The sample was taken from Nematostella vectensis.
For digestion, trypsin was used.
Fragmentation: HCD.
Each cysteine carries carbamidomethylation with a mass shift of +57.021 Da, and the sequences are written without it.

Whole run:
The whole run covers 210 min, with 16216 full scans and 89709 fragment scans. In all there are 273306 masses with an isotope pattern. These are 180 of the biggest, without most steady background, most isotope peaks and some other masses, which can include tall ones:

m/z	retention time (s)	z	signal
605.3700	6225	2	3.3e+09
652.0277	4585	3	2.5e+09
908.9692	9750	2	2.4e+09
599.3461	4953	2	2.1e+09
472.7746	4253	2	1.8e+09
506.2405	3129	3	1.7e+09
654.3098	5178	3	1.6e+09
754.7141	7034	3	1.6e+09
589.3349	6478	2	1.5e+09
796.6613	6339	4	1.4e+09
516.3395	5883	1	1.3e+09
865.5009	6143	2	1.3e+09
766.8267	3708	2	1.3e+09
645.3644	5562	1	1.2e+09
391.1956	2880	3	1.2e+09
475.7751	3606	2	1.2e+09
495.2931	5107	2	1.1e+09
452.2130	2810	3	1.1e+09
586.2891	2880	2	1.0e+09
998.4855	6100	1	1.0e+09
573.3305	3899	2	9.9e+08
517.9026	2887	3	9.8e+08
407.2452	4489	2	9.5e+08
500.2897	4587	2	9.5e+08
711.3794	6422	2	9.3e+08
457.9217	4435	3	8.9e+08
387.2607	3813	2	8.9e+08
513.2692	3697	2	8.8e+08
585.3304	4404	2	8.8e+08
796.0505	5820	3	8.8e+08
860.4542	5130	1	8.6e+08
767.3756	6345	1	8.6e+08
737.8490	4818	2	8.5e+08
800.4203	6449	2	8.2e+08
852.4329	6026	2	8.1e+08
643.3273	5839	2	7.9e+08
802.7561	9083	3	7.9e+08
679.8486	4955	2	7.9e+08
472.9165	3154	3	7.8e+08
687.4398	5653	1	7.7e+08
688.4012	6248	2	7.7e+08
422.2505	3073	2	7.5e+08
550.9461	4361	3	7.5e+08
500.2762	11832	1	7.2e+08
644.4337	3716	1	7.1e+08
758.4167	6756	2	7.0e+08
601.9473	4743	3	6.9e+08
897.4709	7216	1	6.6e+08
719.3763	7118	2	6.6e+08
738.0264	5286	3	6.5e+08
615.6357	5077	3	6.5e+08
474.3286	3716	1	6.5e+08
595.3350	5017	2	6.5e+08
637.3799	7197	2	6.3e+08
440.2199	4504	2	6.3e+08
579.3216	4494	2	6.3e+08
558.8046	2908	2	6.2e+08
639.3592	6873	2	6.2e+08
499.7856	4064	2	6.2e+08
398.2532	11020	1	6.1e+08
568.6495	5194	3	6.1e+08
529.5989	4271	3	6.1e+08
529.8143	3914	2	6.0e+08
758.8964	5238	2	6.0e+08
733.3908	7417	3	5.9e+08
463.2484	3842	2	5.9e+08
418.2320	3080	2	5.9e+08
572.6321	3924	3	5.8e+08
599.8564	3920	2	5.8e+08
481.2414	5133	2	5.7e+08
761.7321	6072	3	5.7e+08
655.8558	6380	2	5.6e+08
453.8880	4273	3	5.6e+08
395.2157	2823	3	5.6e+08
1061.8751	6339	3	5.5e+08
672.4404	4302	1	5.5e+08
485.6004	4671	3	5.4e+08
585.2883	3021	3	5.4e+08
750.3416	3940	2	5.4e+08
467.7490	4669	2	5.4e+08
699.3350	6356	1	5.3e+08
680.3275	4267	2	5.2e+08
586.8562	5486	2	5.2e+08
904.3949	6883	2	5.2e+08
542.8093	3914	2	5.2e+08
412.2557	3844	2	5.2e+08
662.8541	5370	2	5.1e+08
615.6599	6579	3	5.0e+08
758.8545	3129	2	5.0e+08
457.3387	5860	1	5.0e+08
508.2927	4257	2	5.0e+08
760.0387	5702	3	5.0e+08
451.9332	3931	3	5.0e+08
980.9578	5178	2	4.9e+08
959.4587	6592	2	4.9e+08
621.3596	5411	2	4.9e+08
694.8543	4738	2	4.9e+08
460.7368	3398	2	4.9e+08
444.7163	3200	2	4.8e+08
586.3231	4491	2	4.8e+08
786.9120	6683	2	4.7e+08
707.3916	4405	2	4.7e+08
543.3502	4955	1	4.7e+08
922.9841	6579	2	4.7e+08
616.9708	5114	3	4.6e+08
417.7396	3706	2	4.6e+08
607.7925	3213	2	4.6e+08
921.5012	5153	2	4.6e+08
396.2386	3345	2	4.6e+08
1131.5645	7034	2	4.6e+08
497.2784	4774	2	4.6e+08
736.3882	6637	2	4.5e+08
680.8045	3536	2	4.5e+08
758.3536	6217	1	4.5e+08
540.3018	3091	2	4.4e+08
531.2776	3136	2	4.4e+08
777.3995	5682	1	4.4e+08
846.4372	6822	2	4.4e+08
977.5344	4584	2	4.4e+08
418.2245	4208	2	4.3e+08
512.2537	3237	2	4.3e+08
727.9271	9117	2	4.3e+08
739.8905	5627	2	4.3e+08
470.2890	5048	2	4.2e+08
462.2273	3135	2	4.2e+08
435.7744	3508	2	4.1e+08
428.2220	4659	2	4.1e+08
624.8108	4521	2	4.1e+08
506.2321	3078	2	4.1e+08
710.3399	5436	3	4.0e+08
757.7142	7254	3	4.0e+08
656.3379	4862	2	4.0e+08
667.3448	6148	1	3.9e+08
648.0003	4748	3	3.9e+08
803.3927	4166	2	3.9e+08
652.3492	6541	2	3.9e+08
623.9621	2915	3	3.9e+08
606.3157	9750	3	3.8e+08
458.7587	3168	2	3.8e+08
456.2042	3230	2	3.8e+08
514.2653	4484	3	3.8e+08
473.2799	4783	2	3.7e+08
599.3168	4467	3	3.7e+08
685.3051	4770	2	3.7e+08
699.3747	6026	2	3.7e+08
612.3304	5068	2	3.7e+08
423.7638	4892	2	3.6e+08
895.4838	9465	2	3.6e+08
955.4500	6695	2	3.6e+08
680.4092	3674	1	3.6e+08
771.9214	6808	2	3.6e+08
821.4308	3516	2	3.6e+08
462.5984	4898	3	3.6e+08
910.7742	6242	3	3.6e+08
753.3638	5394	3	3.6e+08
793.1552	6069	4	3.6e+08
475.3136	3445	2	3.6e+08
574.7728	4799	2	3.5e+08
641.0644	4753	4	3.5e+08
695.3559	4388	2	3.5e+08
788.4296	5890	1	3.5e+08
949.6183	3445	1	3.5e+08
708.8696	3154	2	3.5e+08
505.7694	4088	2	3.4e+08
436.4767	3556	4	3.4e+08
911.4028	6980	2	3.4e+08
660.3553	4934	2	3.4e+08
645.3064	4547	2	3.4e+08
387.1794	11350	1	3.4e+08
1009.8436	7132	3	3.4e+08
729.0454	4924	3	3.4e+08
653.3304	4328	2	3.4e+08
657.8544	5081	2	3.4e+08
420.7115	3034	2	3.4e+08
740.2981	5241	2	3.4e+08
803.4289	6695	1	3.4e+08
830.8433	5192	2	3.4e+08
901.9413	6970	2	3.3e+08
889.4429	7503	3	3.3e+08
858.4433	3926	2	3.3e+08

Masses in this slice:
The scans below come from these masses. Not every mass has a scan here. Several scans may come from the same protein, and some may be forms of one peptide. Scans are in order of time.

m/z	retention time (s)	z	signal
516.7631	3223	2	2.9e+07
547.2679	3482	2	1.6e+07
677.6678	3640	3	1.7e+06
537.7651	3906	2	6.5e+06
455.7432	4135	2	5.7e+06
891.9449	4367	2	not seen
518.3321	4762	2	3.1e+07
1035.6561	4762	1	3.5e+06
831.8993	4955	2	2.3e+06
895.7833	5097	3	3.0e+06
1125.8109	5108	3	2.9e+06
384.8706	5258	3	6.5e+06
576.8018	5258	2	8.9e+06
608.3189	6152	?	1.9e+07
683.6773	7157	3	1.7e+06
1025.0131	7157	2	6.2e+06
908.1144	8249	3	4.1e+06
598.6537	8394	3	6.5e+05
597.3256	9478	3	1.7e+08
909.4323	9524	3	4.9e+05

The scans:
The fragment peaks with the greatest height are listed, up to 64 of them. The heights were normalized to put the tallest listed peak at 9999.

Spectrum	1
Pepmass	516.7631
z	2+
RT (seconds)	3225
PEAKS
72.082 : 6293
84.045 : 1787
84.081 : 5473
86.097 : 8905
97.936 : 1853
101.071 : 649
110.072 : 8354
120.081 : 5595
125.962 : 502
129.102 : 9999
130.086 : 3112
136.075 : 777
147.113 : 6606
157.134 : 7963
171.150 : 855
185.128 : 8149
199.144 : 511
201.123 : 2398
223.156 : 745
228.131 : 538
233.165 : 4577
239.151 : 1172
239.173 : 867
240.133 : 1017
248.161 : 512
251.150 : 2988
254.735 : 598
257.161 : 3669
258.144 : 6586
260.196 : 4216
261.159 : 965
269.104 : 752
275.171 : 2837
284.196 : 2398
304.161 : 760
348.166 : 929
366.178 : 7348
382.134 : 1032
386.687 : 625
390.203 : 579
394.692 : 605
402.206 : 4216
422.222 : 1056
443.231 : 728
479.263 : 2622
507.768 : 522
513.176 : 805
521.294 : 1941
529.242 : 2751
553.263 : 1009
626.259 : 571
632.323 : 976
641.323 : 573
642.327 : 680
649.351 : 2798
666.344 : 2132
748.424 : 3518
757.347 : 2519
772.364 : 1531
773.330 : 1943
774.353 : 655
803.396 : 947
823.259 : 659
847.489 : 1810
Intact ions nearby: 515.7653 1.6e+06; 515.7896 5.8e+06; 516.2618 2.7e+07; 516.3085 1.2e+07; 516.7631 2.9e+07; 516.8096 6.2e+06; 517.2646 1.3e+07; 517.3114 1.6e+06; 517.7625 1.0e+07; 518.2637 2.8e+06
Explained peaks: 147.113 [y1 +K] | 275.171 [y2 +Q] | 390.203 [y3 +D] | 553.263 [y4 +Y] | 666.344 [y5 +L] | 803.396 [y6 +H] | 402.206 [y6++] | 366.178 [b3 +DLH] | 479.263 [b4 +L] | 240.133 [b4++] | 642.327 [b5 +Y] | 757.347 [b6 +D] | 129.102 [y1-H2O] | 130.086 [y1-NH3] | 257.161 [y2-H2O] | 258.144 [y2-NH3] | 348.166 [b3-H2O] | 201.123 [a2] | 529.242 [internal-HLYD] | 84.045 [Imm-Q-NH3] | 84.081 [Imm-K-NH3] | 86.097 [Imm-L/I] | 101.071 [Imm-Q] | 110.072 [Imm-H] | 136.075 [Imm-Y]
Proposed peptides: {"DLHLYDQK isolated at M+1": "99%"}

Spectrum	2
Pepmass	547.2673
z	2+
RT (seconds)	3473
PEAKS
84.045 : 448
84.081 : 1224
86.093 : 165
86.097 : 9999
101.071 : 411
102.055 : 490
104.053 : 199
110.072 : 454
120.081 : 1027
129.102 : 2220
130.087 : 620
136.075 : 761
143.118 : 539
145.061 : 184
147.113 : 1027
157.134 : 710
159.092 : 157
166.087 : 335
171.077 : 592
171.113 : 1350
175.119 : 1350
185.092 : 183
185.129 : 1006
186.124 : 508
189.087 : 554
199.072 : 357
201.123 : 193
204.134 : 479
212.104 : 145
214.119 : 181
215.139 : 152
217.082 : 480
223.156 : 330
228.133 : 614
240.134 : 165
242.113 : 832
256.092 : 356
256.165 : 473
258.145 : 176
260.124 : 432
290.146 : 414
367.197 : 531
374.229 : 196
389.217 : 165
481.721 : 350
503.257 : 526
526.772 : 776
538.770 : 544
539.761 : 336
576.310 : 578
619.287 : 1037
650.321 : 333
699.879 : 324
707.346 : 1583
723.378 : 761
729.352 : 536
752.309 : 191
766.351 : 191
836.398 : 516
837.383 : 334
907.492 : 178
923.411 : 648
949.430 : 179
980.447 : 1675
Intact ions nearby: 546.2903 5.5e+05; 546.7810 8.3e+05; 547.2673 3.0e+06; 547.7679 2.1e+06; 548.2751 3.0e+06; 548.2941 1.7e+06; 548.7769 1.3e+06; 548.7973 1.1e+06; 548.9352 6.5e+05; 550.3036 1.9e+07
Explained peaks: 175.119 [y1 +R] | 290.146 [y2 +D] | 389.217 [y3 +V] | 503.257 [y4 +N] | 650.321 [y5 +F] | 707.346 [y6 +G] | 836.398 [y7 +E] | 923.411 [y8 +S] | 980.447 [y9 +G] | 171.113 [b2 +IG] | 258.145 [b3 +S] | 481.721 [y9-H2O++] | 240.134 [b3-H2O] | 143.118 [a2] | 145.061 [internal-GS] | 186.124 [internal-NV-CO] | 189.087 [internal-SE-CO] | 199.072 [internal-SE-H2O] | 214.119 [internal-NV] | 217.082 [internal-SE] | 84.045 [Imm-E-H2O] | 86.097 [Imm-L/I] | 102.055 [Imm-E] | 120.081 [Imm-F]
Proposed peptides: {"IGSEGFNVDR": "99%"}

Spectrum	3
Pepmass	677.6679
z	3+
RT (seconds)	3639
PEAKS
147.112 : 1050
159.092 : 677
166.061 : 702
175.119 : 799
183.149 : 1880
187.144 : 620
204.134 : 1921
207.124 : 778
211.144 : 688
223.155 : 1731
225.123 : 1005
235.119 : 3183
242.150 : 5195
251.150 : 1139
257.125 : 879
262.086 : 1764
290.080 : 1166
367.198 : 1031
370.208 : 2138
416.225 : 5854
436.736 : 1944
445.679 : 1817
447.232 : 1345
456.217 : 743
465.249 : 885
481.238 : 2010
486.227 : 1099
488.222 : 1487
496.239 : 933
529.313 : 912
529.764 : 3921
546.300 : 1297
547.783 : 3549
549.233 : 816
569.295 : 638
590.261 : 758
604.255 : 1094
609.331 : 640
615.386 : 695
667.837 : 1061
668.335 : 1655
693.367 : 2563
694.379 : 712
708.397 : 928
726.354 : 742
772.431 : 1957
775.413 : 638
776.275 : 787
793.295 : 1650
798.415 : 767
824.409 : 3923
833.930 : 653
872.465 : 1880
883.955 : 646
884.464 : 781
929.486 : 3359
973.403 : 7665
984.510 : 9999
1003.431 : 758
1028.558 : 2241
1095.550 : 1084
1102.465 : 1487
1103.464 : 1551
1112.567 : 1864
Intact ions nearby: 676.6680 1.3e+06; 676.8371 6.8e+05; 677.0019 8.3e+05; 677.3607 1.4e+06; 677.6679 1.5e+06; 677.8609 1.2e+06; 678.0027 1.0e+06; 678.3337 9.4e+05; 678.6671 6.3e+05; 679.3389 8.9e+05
Explained peaks: 147.112 [y1 +K] | 204.134 [y2 +G] | 615.386 [y6] | 775.413 [y7 +C] | 872.465 [y8 +P] | 436.736 [y8++] | 929.486 [y9 +G] | 465.249 [y9++] | 1028.558 [y10 +V] | 290.080 [b2 +CE] | 793.295 [b6] | 445.679 [b7++ +P] | 1003.431 [b8 +I] | 776.275 [b6-NH3] | 262.086 [a2] | 242.150 [internal-AIG] | 370.208 [internal-QAIG]
Proposed peptides: {"CESCKQPIVGPCVQAIGK": "99%"}

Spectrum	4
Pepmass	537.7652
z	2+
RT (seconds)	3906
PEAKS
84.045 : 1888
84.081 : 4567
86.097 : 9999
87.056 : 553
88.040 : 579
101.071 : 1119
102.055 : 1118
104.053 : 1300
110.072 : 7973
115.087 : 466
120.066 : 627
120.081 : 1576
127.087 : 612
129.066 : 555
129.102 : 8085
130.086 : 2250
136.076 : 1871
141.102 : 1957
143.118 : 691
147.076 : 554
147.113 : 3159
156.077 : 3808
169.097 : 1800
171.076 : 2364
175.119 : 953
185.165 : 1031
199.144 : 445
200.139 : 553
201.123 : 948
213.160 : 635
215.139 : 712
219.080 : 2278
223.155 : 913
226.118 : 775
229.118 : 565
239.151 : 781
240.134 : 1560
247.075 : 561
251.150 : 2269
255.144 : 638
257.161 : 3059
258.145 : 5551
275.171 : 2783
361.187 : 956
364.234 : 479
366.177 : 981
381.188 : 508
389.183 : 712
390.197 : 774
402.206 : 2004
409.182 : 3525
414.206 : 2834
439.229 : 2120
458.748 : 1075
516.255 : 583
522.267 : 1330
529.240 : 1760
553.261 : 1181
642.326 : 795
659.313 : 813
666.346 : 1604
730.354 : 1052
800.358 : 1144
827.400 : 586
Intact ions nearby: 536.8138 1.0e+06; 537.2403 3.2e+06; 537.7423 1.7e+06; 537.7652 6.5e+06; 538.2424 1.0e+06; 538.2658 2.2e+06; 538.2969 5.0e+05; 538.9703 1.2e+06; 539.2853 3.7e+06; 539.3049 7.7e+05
Explained peaks: 147.113 [y1 +K] | 275.171 [y2 +Q] | 390.197 [y3 +D] | 553.261 [y4 +Y] | 666.346 [y5 +L] | 402.206 [y6++ +H] | 458.748 [y7++ +L] | 409.182 [b3 +[+43.0058]-DLH] | 522.267 [b4 +L] | 800.358 [b6 +YD] | 129.102 [y1-H2O] | 130.086 [y1-NH3] | 257.161 [y2-H2O] | 258.145 [y2-NH3] | 381.188 [a3] | 223.155 [internal-LH-CO] | 251.150 [internal-LH] | 364.234 [internal-LHL] | 529.240 [internal-HLYD] | 84.045 [Imm-Q-NH3] | 84.081 [Imm-K-NH3] | 86.097 [Imm-L/I] | 88.040 [Imm-D] | 101.071 [Imm-Q] | 110.072 [Imm-H] | 136.076 [Imm-Y]
Proposed peptides: {"[+43.0058]-DLHLYDQK": "85%"}

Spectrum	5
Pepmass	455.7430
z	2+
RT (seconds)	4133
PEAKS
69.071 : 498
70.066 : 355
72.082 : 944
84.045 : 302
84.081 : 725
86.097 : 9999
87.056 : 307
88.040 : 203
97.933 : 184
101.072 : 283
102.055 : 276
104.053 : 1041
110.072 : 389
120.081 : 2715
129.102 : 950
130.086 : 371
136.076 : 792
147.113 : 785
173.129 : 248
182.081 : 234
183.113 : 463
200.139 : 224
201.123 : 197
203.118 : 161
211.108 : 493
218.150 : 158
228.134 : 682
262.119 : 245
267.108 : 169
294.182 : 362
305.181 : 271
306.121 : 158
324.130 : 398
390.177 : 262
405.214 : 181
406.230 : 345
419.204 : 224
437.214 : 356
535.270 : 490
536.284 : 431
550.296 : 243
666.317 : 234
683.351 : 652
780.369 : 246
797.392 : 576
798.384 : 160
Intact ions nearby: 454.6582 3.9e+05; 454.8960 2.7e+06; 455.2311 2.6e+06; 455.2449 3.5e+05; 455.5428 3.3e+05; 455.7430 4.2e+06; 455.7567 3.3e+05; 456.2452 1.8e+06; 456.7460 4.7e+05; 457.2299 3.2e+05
Explained peaks: 147.113 [y1 +K] | 294.182 [y2 +F] | 536.284 [y4 +NQ] | 683.351 [y5 +F] | 797.392 [y6 +N] | 228.134 [b2 +IN] | 129.102 [y1-H2O] | 130.086 [y1-NH3] | 405.214 [y3-NH3] | 780.369 [y6-NH3] | 211.108 [b2-NH3] | 200.139 [a2] | 262.119 [internal-NF] | 390.177 [internal-FNQ] | 84.045 [Imm-Q-NH3] | 84.081 [Imm-K-NH3] | 86.097 [Imm-L/I] | 87.056 [Imm-N] | 101.072 [Imm-Q] | 120.081 [Imm-F]
Proposed peptides: {"INFNQFK": "99%"}

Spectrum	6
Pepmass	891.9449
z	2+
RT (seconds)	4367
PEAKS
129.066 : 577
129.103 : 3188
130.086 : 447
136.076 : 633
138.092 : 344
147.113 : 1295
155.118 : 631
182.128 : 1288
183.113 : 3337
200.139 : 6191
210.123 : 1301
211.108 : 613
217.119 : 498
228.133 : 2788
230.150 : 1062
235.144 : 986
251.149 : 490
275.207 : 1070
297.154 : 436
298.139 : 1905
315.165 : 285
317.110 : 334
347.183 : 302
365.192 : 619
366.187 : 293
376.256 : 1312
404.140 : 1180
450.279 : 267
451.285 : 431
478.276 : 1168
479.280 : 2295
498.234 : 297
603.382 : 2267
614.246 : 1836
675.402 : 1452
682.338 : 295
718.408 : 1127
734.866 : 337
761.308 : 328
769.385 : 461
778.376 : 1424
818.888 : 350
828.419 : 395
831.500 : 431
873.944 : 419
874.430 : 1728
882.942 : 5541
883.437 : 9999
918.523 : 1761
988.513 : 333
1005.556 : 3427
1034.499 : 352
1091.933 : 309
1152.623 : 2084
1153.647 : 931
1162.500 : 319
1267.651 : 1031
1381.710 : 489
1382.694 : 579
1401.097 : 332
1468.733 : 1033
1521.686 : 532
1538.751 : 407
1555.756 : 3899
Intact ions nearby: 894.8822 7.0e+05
Explained peaks: 147.113 [y1 +K] | 275.207 [y2 +K] | 376.256 [y3 +T] | 603.382 [y5 +NL] | 718.408 [y6 +D] | 918.523 [y8 +SL] | 1005.556 [y9 +S] | 1152.623 [y10 +F] | 1267.651 [y11 +D] | 1468.733 [y13 +SN] | 734.866 [y13++] | 1555.756 [y14 +S] | 778.376 [y14++] | 228.133 [b2 +QV] | 315.165 [b3 +S] | 818.888 [b15++] | 129.103 [y1-H2O] | 130.086 [y1-NH3] | 682.338 [y12-H2O++] | 210.123 [b2-H2O] | 211.108 [b2-NH3] | 297.154 [b3-H2O] | 298.139 [b3-NH3] | 498.234 [b5-H2O] | 614.246 [b6-NH3] | 761.308 [b7-NH3] | 1162.500 [b11-H2O] | 200.139 [a2] | 882.942 [precursor-H2O++] | 883.437 [precursor-NH3++] | 230.150 [internal-TK] | 317.110 [internal-SND] | 404.140 [internal-SSND]
Proposed peptides: {"QVSSNDFSSLDNLTKK": "99%"}

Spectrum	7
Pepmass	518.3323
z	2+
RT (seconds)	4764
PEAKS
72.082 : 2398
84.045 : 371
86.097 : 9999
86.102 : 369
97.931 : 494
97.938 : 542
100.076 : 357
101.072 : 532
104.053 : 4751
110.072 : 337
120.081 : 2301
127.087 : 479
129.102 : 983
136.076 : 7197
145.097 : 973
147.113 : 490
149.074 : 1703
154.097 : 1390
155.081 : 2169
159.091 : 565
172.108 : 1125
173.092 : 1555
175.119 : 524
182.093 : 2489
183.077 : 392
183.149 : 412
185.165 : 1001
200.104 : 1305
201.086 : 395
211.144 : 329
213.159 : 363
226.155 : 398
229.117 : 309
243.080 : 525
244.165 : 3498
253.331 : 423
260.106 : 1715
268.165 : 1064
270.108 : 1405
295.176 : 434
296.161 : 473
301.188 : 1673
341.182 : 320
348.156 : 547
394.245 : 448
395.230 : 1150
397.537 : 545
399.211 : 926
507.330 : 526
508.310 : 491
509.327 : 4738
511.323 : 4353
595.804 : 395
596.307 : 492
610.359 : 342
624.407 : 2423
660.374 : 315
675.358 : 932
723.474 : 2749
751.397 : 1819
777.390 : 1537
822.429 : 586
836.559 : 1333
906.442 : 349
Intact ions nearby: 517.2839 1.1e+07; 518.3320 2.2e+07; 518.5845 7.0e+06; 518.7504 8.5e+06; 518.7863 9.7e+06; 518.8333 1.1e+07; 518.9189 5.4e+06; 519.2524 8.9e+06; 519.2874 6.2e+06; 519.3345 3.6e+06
Explained peaks: 147.113 [y1 +K] | 244.165 [y2 +P] | 301.188 [y3 +G] | 511.323 [y5 +PI] | 624.407 [y6 +I] | 723.474 [y7 +V] | 836.559 [y8 +I] | 200.104 [b2 +QA] | 129.102 [y1-H2O] | 226.155 [y2-H2O] | 182.093 [b2-H2O] | 183.077 [b2-NH3] | 295.176 [b3-H2O] | 296.161 [b3-NH3] | 394.245 [b4-H2O] | 395.230 [b4-NH3] | 507.330 [b5-H2O] | 508.310 [b5-NH3] | 101.072 [a1] | 172.108 [a2] | 509.327 [precursor-H2O++] | 127.087 [internal-GP-CO] | 155.081 [internal-GP] | 183.149 [internal-IP-CO] | 185.165 [internal-IV-CO] | 211.144 [internal-IP] | 213.159 [internal-IV] | 268.165 [internal-PIG] | 72.082 [Imm-V] | 84.045 [Imm-Q-NH3] | 86.097 [Imm-L/I]
Proposed peptides: {"QAIVIPIGPK": "99%"}

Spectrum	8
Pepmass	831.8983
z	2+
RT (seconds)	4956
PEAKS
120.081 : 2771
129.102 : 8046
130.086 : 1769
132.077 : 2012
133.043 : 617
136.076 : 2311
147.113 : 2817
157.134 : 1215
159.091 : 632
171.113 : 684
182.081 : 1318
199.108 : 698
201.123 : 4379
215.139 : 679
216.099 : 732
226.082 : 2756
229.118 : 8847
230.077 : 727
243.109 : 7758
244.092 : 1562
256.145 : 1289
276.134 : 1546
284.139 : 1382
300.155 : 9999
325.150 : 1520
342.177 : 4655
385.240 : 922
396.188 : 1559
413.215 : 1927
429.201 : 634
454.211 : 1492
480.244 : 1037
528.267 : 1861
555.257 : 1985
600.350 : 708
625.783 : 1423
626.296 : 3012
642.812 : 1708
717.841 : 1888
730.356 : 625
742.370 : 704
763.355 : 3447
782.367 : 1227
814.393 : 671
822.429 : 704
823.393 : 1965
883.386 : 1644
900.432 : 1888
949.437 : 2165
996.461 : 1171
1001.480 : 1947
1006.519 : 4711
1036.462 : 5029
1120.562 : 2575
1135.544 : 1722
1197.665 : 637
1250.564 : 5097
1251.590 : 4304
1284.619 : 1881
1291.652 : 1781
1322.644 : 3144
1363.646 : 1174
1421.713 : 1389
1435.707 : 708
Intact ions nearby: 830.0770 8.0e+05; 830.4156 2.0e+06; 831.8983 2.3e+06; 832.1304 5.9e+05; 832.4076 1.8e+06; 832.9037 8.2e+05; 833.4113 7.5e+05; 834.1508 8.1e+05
Explained peaks: 147.113 [y1 +K] | 454.211 [y3 +CF] | 555.257 [y4 +T] | 626.296 [y5 +A] | 763.355 [y6 +H] | 949.437 [y7 +W] | 1036.462 [y8 +S] | 1135.544 [y9 +V] | 1250.564 [y10 +D] | 625.783 [y10++] | 1363.646 [y11 +I] | 717.841 [y12++ +A] | 782.367 [y13++ +E] | 229.118 [b2 +VE] | 300.155 [b3 +A] | 528.267 [b5 +ID] | 129.102 [y1-H2O] | 130.086 [y1-NH3] | 201.123 [a2] | 823.393 [precursor-NH3++] | 429.201 [internal-EAID] | 120.081 [Imm-F] | 133.043 [Imm-C(cam)] | 159.091 [Imm-W]
Proposed peptides: {"VEAIDVSWHATCFK": "99%"}

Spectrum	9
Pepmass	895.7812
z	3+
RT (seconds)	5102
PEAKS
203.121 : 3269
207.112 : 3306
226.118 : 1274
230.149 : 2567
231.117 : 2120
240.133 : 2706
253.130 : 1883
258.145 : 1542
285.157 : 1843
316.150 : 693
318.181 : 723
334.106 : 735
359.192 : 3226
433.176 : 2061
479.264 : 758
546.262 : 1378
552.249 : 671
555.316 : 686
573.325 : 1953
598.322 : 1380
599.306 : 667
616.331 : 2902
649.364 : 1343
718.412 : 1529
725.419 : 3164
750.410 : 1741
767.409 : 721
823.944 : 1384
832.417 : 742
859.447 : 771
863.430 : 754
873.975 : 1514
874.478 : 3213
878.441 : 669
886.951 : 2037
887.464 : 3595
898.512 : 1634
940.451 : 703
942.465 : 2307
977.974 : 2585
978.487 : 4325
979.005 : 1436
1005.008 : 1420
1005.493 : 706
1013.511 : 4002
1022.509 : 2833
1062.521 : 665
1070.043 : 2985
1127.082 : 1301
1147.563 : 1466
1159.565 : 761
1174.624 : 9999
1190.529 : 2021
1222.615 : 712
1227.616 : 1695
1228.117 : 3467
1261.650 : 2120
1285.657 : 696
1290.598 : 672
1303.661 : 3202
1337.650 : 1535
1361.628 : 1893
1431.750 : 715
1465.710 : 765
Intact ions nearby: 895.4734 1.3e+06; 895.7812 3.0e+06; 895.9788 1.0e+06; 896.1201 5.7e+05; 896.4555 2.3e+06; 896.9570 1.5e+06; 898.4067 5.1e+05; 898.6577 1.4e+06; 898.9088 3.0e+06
Explained peaks: 898.512 [y8] | 832.417 [y15++] | 942.465 [y17++ +GY] | 977.974 [y18++ +A] | 1013.511 [y19++ +A] | 1070.043 [y20++ +L] | 1227.616 [y23++ +SDI] | 231.117 [b2 +VM] | 433.176 [b4 +SD] | 546.262 [b5 +I] | 203.121 [a2] | 316.150 [internal-SDI] | 334.106 [internal-MSD] | 1228.117 [y23++ iso1]
Proposed peptides: {"VMSDILAAGYHVDADLDHGTTLNKK isolated at M+1": "90%"}

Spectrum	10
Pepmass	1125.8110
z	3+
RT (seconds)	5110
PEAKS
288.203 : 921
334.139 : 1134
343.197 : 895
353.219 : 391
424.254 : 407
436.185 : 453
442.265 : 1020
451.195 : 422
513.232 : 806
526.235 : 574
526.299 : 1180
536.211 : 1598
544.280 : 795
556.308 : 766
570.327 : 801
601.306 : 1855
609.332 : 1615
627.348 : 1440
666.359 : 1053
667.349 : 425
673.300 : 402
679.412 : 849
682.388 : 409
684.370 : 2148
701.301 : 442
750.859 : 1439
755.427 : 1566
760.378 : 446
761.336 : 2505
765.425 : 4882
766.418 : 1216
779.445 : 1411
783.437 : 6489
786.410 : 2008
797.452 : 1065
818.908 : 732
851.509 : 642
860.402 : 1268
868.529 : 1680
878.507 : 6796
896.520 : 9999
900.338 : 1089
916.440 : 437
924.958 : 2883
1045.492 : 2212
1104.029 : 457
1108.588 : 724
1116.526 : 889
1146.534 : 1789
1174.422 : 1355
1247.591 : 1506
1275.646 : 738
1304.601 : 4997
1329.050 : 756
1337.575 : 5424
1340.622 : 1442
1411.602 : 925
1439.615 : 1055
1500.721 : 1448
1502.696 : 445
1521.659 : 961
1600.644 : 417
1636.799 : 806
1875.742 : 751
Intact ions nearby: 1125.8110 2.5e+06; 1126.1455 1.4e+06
Explained peaks: none made
Proposed peptides: unassigned

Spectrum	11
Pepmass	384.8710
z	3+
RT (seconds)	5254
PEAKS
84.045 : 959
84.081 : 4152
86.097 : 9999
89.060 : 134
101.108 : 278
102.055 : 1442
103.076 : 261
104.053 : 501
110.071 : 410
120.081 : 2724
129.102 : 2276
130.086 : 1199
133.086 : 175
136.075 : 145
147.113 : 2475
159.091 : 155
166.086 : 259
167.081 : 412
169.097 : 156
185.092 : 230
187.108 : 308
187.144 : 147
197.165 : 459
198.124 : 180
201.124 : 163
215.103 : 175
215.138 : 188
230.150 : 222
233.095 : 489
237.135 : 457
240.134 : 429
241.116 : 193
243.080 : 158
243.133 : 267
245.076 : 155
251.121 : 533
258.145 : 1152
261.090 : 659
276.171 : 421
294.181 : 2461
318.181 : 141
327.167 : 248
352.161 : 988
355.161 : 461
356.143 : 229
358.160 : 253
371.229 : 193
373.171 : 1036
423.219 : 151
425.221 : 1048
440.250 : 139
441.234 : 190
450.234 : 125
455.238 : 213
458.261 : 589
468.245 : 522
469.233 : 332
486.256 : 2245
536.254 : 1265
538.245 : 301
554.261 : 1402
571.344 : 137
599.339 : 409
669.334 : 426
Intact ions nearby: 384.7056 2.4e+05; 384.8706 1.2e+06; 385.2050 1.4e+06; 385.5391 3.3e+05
Explained peaks: 147.113 [y1 +K] | 294.181 [y2 +F] | 425.221 [y3 +M] | 554.261 [y4 +E] | 258.145 [b2 +KE] | 373.171 [b3 +D] | 486.256 [b4 +L] | 599.339 [b5 +L] | 129.102 [y1-H2O] | 130.086 [y1-NH3] | 276.171 [y2-H2O] | 536.254 [y4-H2O] | 240.134 [b2-H2O] | 241.116 [b2-NH3] | 355.161 [b3-H2O] | 356.143 [b3-NH3] | 468.245 [b4-H2O] | 469.233 [b4-NH3] | 101.108 [a1] | 230.150 [a2] | 458.261 [a4] | 571.344 [a5] | 215.138 [internal-LE-CO] | 233.095 [internal-EM-CO] | 243.080 [internal-EM-H2O] | 243.133 [internal-LE] | 245.076 [internal-ED] | 261.090 [internal-EM] | 358.160 [internal-EDL] | 84.045 [Imm-E-H2O] | 84.081 [Imm-K-NH3] | 86.097 [Imm-L/I] | 102.055 [Imm-E] | 104.053 [Imm-M] | 120.081 [Imm-F]
Proposed peptides: {"KEDLLEMFK": "99%"}

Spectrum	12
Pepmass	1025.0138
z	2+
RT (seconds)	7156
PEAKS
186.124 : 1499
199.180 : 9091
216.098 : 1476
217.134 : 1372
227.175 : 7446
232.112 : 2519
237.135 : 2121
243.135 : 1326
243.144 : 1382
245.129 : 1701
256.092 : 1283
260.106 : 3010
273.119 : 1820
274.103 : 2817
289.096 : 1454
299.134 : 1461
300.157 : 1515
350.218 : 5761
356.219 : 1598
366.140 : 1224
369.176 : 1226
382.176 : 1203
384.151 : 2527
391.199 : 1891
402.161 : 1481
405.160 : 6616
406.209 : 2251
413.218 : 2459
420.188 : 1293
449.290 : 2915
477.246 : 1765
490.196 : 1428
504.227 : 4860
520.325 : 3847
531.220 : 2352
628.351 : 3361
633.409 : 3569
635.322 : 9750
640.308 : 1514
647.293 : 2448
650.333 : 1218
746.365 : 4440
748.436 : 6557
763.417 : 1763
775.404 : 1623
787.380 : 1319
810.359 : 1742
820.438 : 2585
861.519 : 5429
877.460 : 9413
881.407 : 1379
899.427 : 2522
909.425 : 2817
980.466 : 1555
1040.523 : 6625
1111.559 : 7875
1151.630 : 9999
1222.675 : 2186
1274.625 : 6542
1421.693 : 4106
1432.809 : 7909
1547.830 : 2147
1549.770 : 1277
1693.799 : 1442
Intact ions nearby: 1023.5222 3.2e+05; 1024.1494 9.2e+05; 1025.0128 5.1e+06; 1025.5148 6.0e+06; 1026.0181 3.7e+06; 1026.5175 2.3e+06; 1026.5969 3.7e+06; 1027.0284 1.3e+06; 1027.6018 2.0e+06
Explained peaks: 391.199 [y3 +CVL] | 635.322 [y5 +PF] | 763.417 [y6 +K] | 820.438 [y7 +G] | 877.460 [y8 +G] | 1040.523 [y9 +Y] | 1111.559 [y10 +A] | 1274.625 [y11 +Y] | 1421.693 [y12 +F] | 1693.799 [y15 +GSQ] | 227.175 [b2 +LL] | 356.219 [b3 +E] | 775.404 [b7] | 199.180 [a2] | 243.144 [internal-GGK] | 256.092 [internal-EGS-H2O] | 273.119 [internal-GSQ] | 274.103 [internal-EGS] | 300.157 [internal-LEG] | 382.176 [internal-FYA] | 402.161 [internal-EGSQ] | 405.160 [internal-PFC] | 406.209 [internal-YGGK] | 420.188 [internal-GSQF] | 504.227 [internal-PFCV]
Proposed peptides: {"LLEGSQFYAYGGKPFCVL": "99%"}

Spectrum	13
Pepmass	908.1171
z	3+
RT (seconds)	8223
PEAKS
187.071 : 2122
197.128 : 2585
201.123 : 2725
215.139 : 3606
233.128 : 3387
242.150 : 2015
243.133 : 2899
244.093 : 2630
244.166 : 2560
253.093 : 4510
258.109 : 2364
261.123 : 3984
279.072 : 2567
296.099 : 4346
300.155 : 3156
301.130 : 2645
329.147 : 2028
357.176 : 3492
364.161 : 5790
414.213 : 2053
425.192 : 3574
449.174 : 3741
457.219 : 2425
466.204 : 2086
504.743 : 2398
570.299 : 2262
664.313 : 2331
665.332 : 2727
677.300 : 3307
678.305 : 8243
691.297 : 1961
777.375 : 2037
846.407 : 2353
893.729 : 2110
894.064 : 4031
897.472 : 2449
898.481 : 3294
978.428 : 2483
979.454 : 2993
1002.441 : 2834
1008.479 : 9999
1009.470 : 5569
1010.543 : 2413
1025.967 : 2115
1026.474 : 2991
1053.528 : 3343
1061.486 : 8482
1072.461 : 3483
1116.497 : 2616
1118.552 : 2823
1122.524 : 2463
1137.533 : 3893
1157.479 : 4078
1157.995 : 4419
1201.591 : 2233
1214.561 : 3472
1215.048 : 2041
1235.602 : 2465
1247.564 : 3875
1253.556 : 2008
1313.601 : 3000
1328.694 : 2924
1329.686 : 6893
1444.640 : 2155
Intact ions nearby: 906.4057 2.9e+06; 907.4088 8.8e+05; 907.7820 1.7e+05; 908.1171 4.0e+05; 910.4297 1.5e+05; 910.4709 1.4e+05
Explained peaks: 244.166 [y2 +PK] | 1008.479 [y10] | 504.743 [y10++] | 1122.524 [y11 +N] | 1235.602 [y12 +L] | 243.133 [b2 +EL] | 1201.591 [b12] | 665.332 [y6-NH3] | 215.139 [a2]
Proposed peptides: {"ELEAALNGFGQAWVLNPGDGAFYGPK isolated at M+1": "60%"}

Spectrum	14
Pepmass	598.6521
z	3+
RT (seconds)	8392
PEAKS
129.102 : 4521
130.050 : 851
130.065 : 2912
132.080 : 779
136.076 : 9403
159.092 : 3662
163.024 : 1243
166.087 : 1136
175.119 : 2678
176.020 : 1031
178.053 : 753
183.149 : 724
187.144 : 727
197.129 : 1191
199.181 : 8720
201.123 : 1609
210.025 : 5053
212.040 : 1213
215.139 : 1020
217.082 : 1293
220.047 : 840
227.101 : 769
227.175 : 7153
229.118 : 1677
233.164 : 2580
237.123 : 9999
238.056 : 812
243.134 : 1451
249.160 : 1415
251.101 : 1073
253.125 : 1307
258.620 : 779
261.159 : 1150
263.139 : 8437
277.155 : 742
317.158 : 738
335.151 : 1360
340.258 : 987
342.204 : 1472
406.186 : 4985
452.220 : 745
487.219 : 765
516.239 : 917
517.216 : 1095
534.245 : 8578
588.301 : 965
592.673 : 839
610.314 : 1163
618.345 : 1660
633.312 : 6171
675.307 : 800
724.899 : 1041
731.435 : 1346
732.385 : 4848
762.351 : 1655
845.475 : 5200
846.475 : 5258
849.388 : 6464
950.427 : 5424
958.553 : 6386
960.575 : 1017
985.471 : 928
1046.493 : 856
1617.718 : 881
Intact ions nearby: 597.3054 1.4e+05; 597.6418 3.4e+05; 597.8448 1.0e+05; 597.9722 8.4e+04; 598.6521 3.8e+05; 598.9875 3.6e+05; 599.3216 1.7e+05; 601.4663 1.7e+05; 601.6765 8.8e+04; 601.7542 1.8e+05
Explained peaks: 175.119 [y1 +R] | 335.151 [y2 +C] | 406.186 [y3 +A] | 534.245 [y4 +Q] | 633.312 [y5 +V] | 317.158 [y5++] | 762.351 [y6 +E] | 849.388 [y7 +S] | 950.427 [y8 +T] | 227.175 [b2 +LL] | 340.258 [b3 +L] | 731.435 [b6 +LDY] | 517.216 [y4-NH3] | 1046.493 [y9-NH3] | 199.181 [a2] | 187.144 [internal-LT-CO] | 197.129 [internal-LT-H2O] | 201.123 [internal-LD-CO] | 215.139 [internal-LT] | 217.082 [internal-SE] | 229.118 [internal-LD] | 249.160 [internal-YL-CO] | 277.155 [internal-YL] | 342.204 [internal-LLD] | 136.076 [Imm-Y]
Proposed peptides: {"LLLLDYLTSEVQACR": "99%"}

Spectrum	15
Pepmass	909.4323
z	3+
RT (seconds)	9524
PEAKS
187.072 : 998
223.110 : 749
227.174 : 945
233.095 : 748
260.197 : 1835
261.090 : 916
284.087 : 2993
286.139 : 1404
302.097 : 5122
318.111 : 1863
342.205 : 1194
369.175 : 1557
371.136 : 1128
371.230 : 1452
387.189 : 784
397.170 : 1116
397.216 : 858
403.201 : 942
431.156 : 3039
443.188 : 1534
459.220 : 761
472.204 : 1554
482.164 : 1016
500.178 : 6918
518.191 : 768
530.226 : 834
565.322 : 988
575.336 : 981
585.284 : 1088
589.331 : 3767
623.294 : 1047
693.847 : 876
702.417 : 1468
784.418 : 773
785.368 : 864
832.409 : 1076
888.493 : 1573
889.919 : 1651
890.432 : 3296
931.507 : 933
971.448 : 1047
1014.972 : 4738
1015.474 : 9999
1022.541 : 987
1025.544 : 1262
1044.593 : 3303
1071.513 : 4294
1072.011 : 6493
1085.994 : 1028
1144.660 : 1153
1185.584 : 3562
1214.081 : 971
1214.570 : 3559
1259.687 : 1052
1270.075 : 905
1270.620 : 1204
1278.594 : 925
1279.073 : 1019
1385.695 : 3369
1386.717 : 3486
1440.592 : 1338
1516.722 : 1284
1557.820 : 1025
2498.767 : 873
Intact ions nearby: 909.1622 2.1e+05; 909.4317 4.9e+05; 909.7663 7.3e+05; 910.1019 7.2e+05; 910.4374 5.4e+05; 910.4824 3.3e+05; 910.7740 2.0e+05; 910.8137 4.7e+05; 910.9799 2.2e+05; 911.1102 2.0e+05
Explained peaks: 260.197 [y2 +LK] | 589.331 [y5 +SNQ] | 702.417 [y6 +L] | 888.493 [y7 +W] | 1025.544 [y8 +H] | 1185.584 [y9 +C] | 1385.695 [y11 +SL] | 1516.722 [y12 +M] | 832.409 [y13++ +F] | 889.919 [y14++ +D] | 971.448 [y15++ +Y] | 1014.972 [y16++ +S] | 1071.513 [y17++ +L] | 1214.081 [y20++ +GDI] | 1278.594 [y21++ +E] | 472.204 [b5] | 585.284 [b6 +I] | 371.230 [y3-NH3] | 1270.075 [y21-NH3++] | 284.087 [internal-EGD-H2O] | 286.139 [internal-VEG] | 302.097 [internal-EGD] | 342.205 [internal-DIL] | 1015.474 [y16++ iso1] | 1072.011 [y17++ iso1]
Proposed peptides: {"AVEGDILSYDFMSLCHWLSNQLK": "90%"}

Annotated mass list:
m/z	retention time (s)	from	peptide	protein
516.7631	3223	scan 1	DLHLYDQK isolated at M+1	Tubulin polymerization-promoting protein family member 3 (A7SHU5)
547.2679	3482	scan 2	IGSEGFNVDR	ldb3
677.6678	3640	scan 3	CESCKQPIVGPCVQAIGK	ldb3
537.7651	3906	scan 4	[+43.0058]-DLHLYDQK	Tubulin polymerization-promoting protein family member 3 (A7SHU5)
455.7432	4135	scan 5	INFNQFK	Tubulin polymerization-promoting protein family member 3 (A7SHU5)
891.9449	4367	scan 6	QVSSNDFSSLDNLTKK	threonine--tRNA ligase (A7SYN6)
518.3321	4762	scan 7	QAIVIPIGPK	threonine--tRNA ligase (A7SYN6)
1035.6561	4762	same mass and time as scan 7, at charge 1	QAIVIPIGPK	threonine--tRNA ligase (A7SYN6)
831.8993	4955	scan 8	VEAIDVSWHATCFK	ldb3
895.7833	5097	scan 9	VMSDILAAGYHVDADLDHGTTLNKK isolated at M+1	threonine--tRNA ligase (A7SYN6)
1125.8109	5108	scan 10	no label	-
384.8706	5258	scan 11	KEDLLEMFK	threonine--tRNA ligase (A7SYN6)
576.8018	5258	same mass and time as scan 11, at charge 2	KEDLLEMFK	threonine--tRNA ligase (A7SYN6)
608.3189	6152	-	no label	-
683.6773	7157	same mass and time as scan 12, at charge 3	LLEGSQFYAYGGKPFCVL	ldb3
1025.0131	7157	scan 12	LLEGSQFYAYGGKPFCVL	ldb3
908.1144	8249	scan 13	ELEAALNGFGQAWVLNPGDGAFYGPK isolated at M+1 (uncertain)	threonine--tRNA ligase (A7SYN6), if the peptide is right
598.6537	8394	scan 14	LLLLDYLTSEVQACR	Protein FAM98A (A7SIL8)
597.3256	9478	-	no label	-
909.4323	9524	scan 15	AVEGDILSYDFMSLCHWLSNQLK	Protein FAM98A (A7SIL8)

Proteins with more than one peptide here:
- Scans 1, 4 and 5: 2 peptides of Tubulin polymerization-promoting protein family member 3 (NEMVEDRAFT_v1g235494, A7SHU5). These scans cover residues 38-45 and 68-74 of its 172 residues.
- Scans 2, 3, 8 and 12: 4 peptides of LIM domain-binding protein 3 (ldb3, I2G9D3). These scans cover residues 475-492, 508-517, 548-561 and 568-585 of its 589 residues.
- Scans 6, 7, 9 and 11: 4 peptides of threonine--tRNA ligase (NEMVEDRAFT_v1g219591, A7SYN6). These scans cover residues 29-44, 59-67, 456-465 and 473-497 of its 559 residues. Scan 13 may belong here too.
- Scans 14 and 15: 2 peptides of Protein FAM98A (NEMVEDRAFT_v1g212843, A7SIL8). These scans cover residues 30-52 and 101-115 of its 358 residues.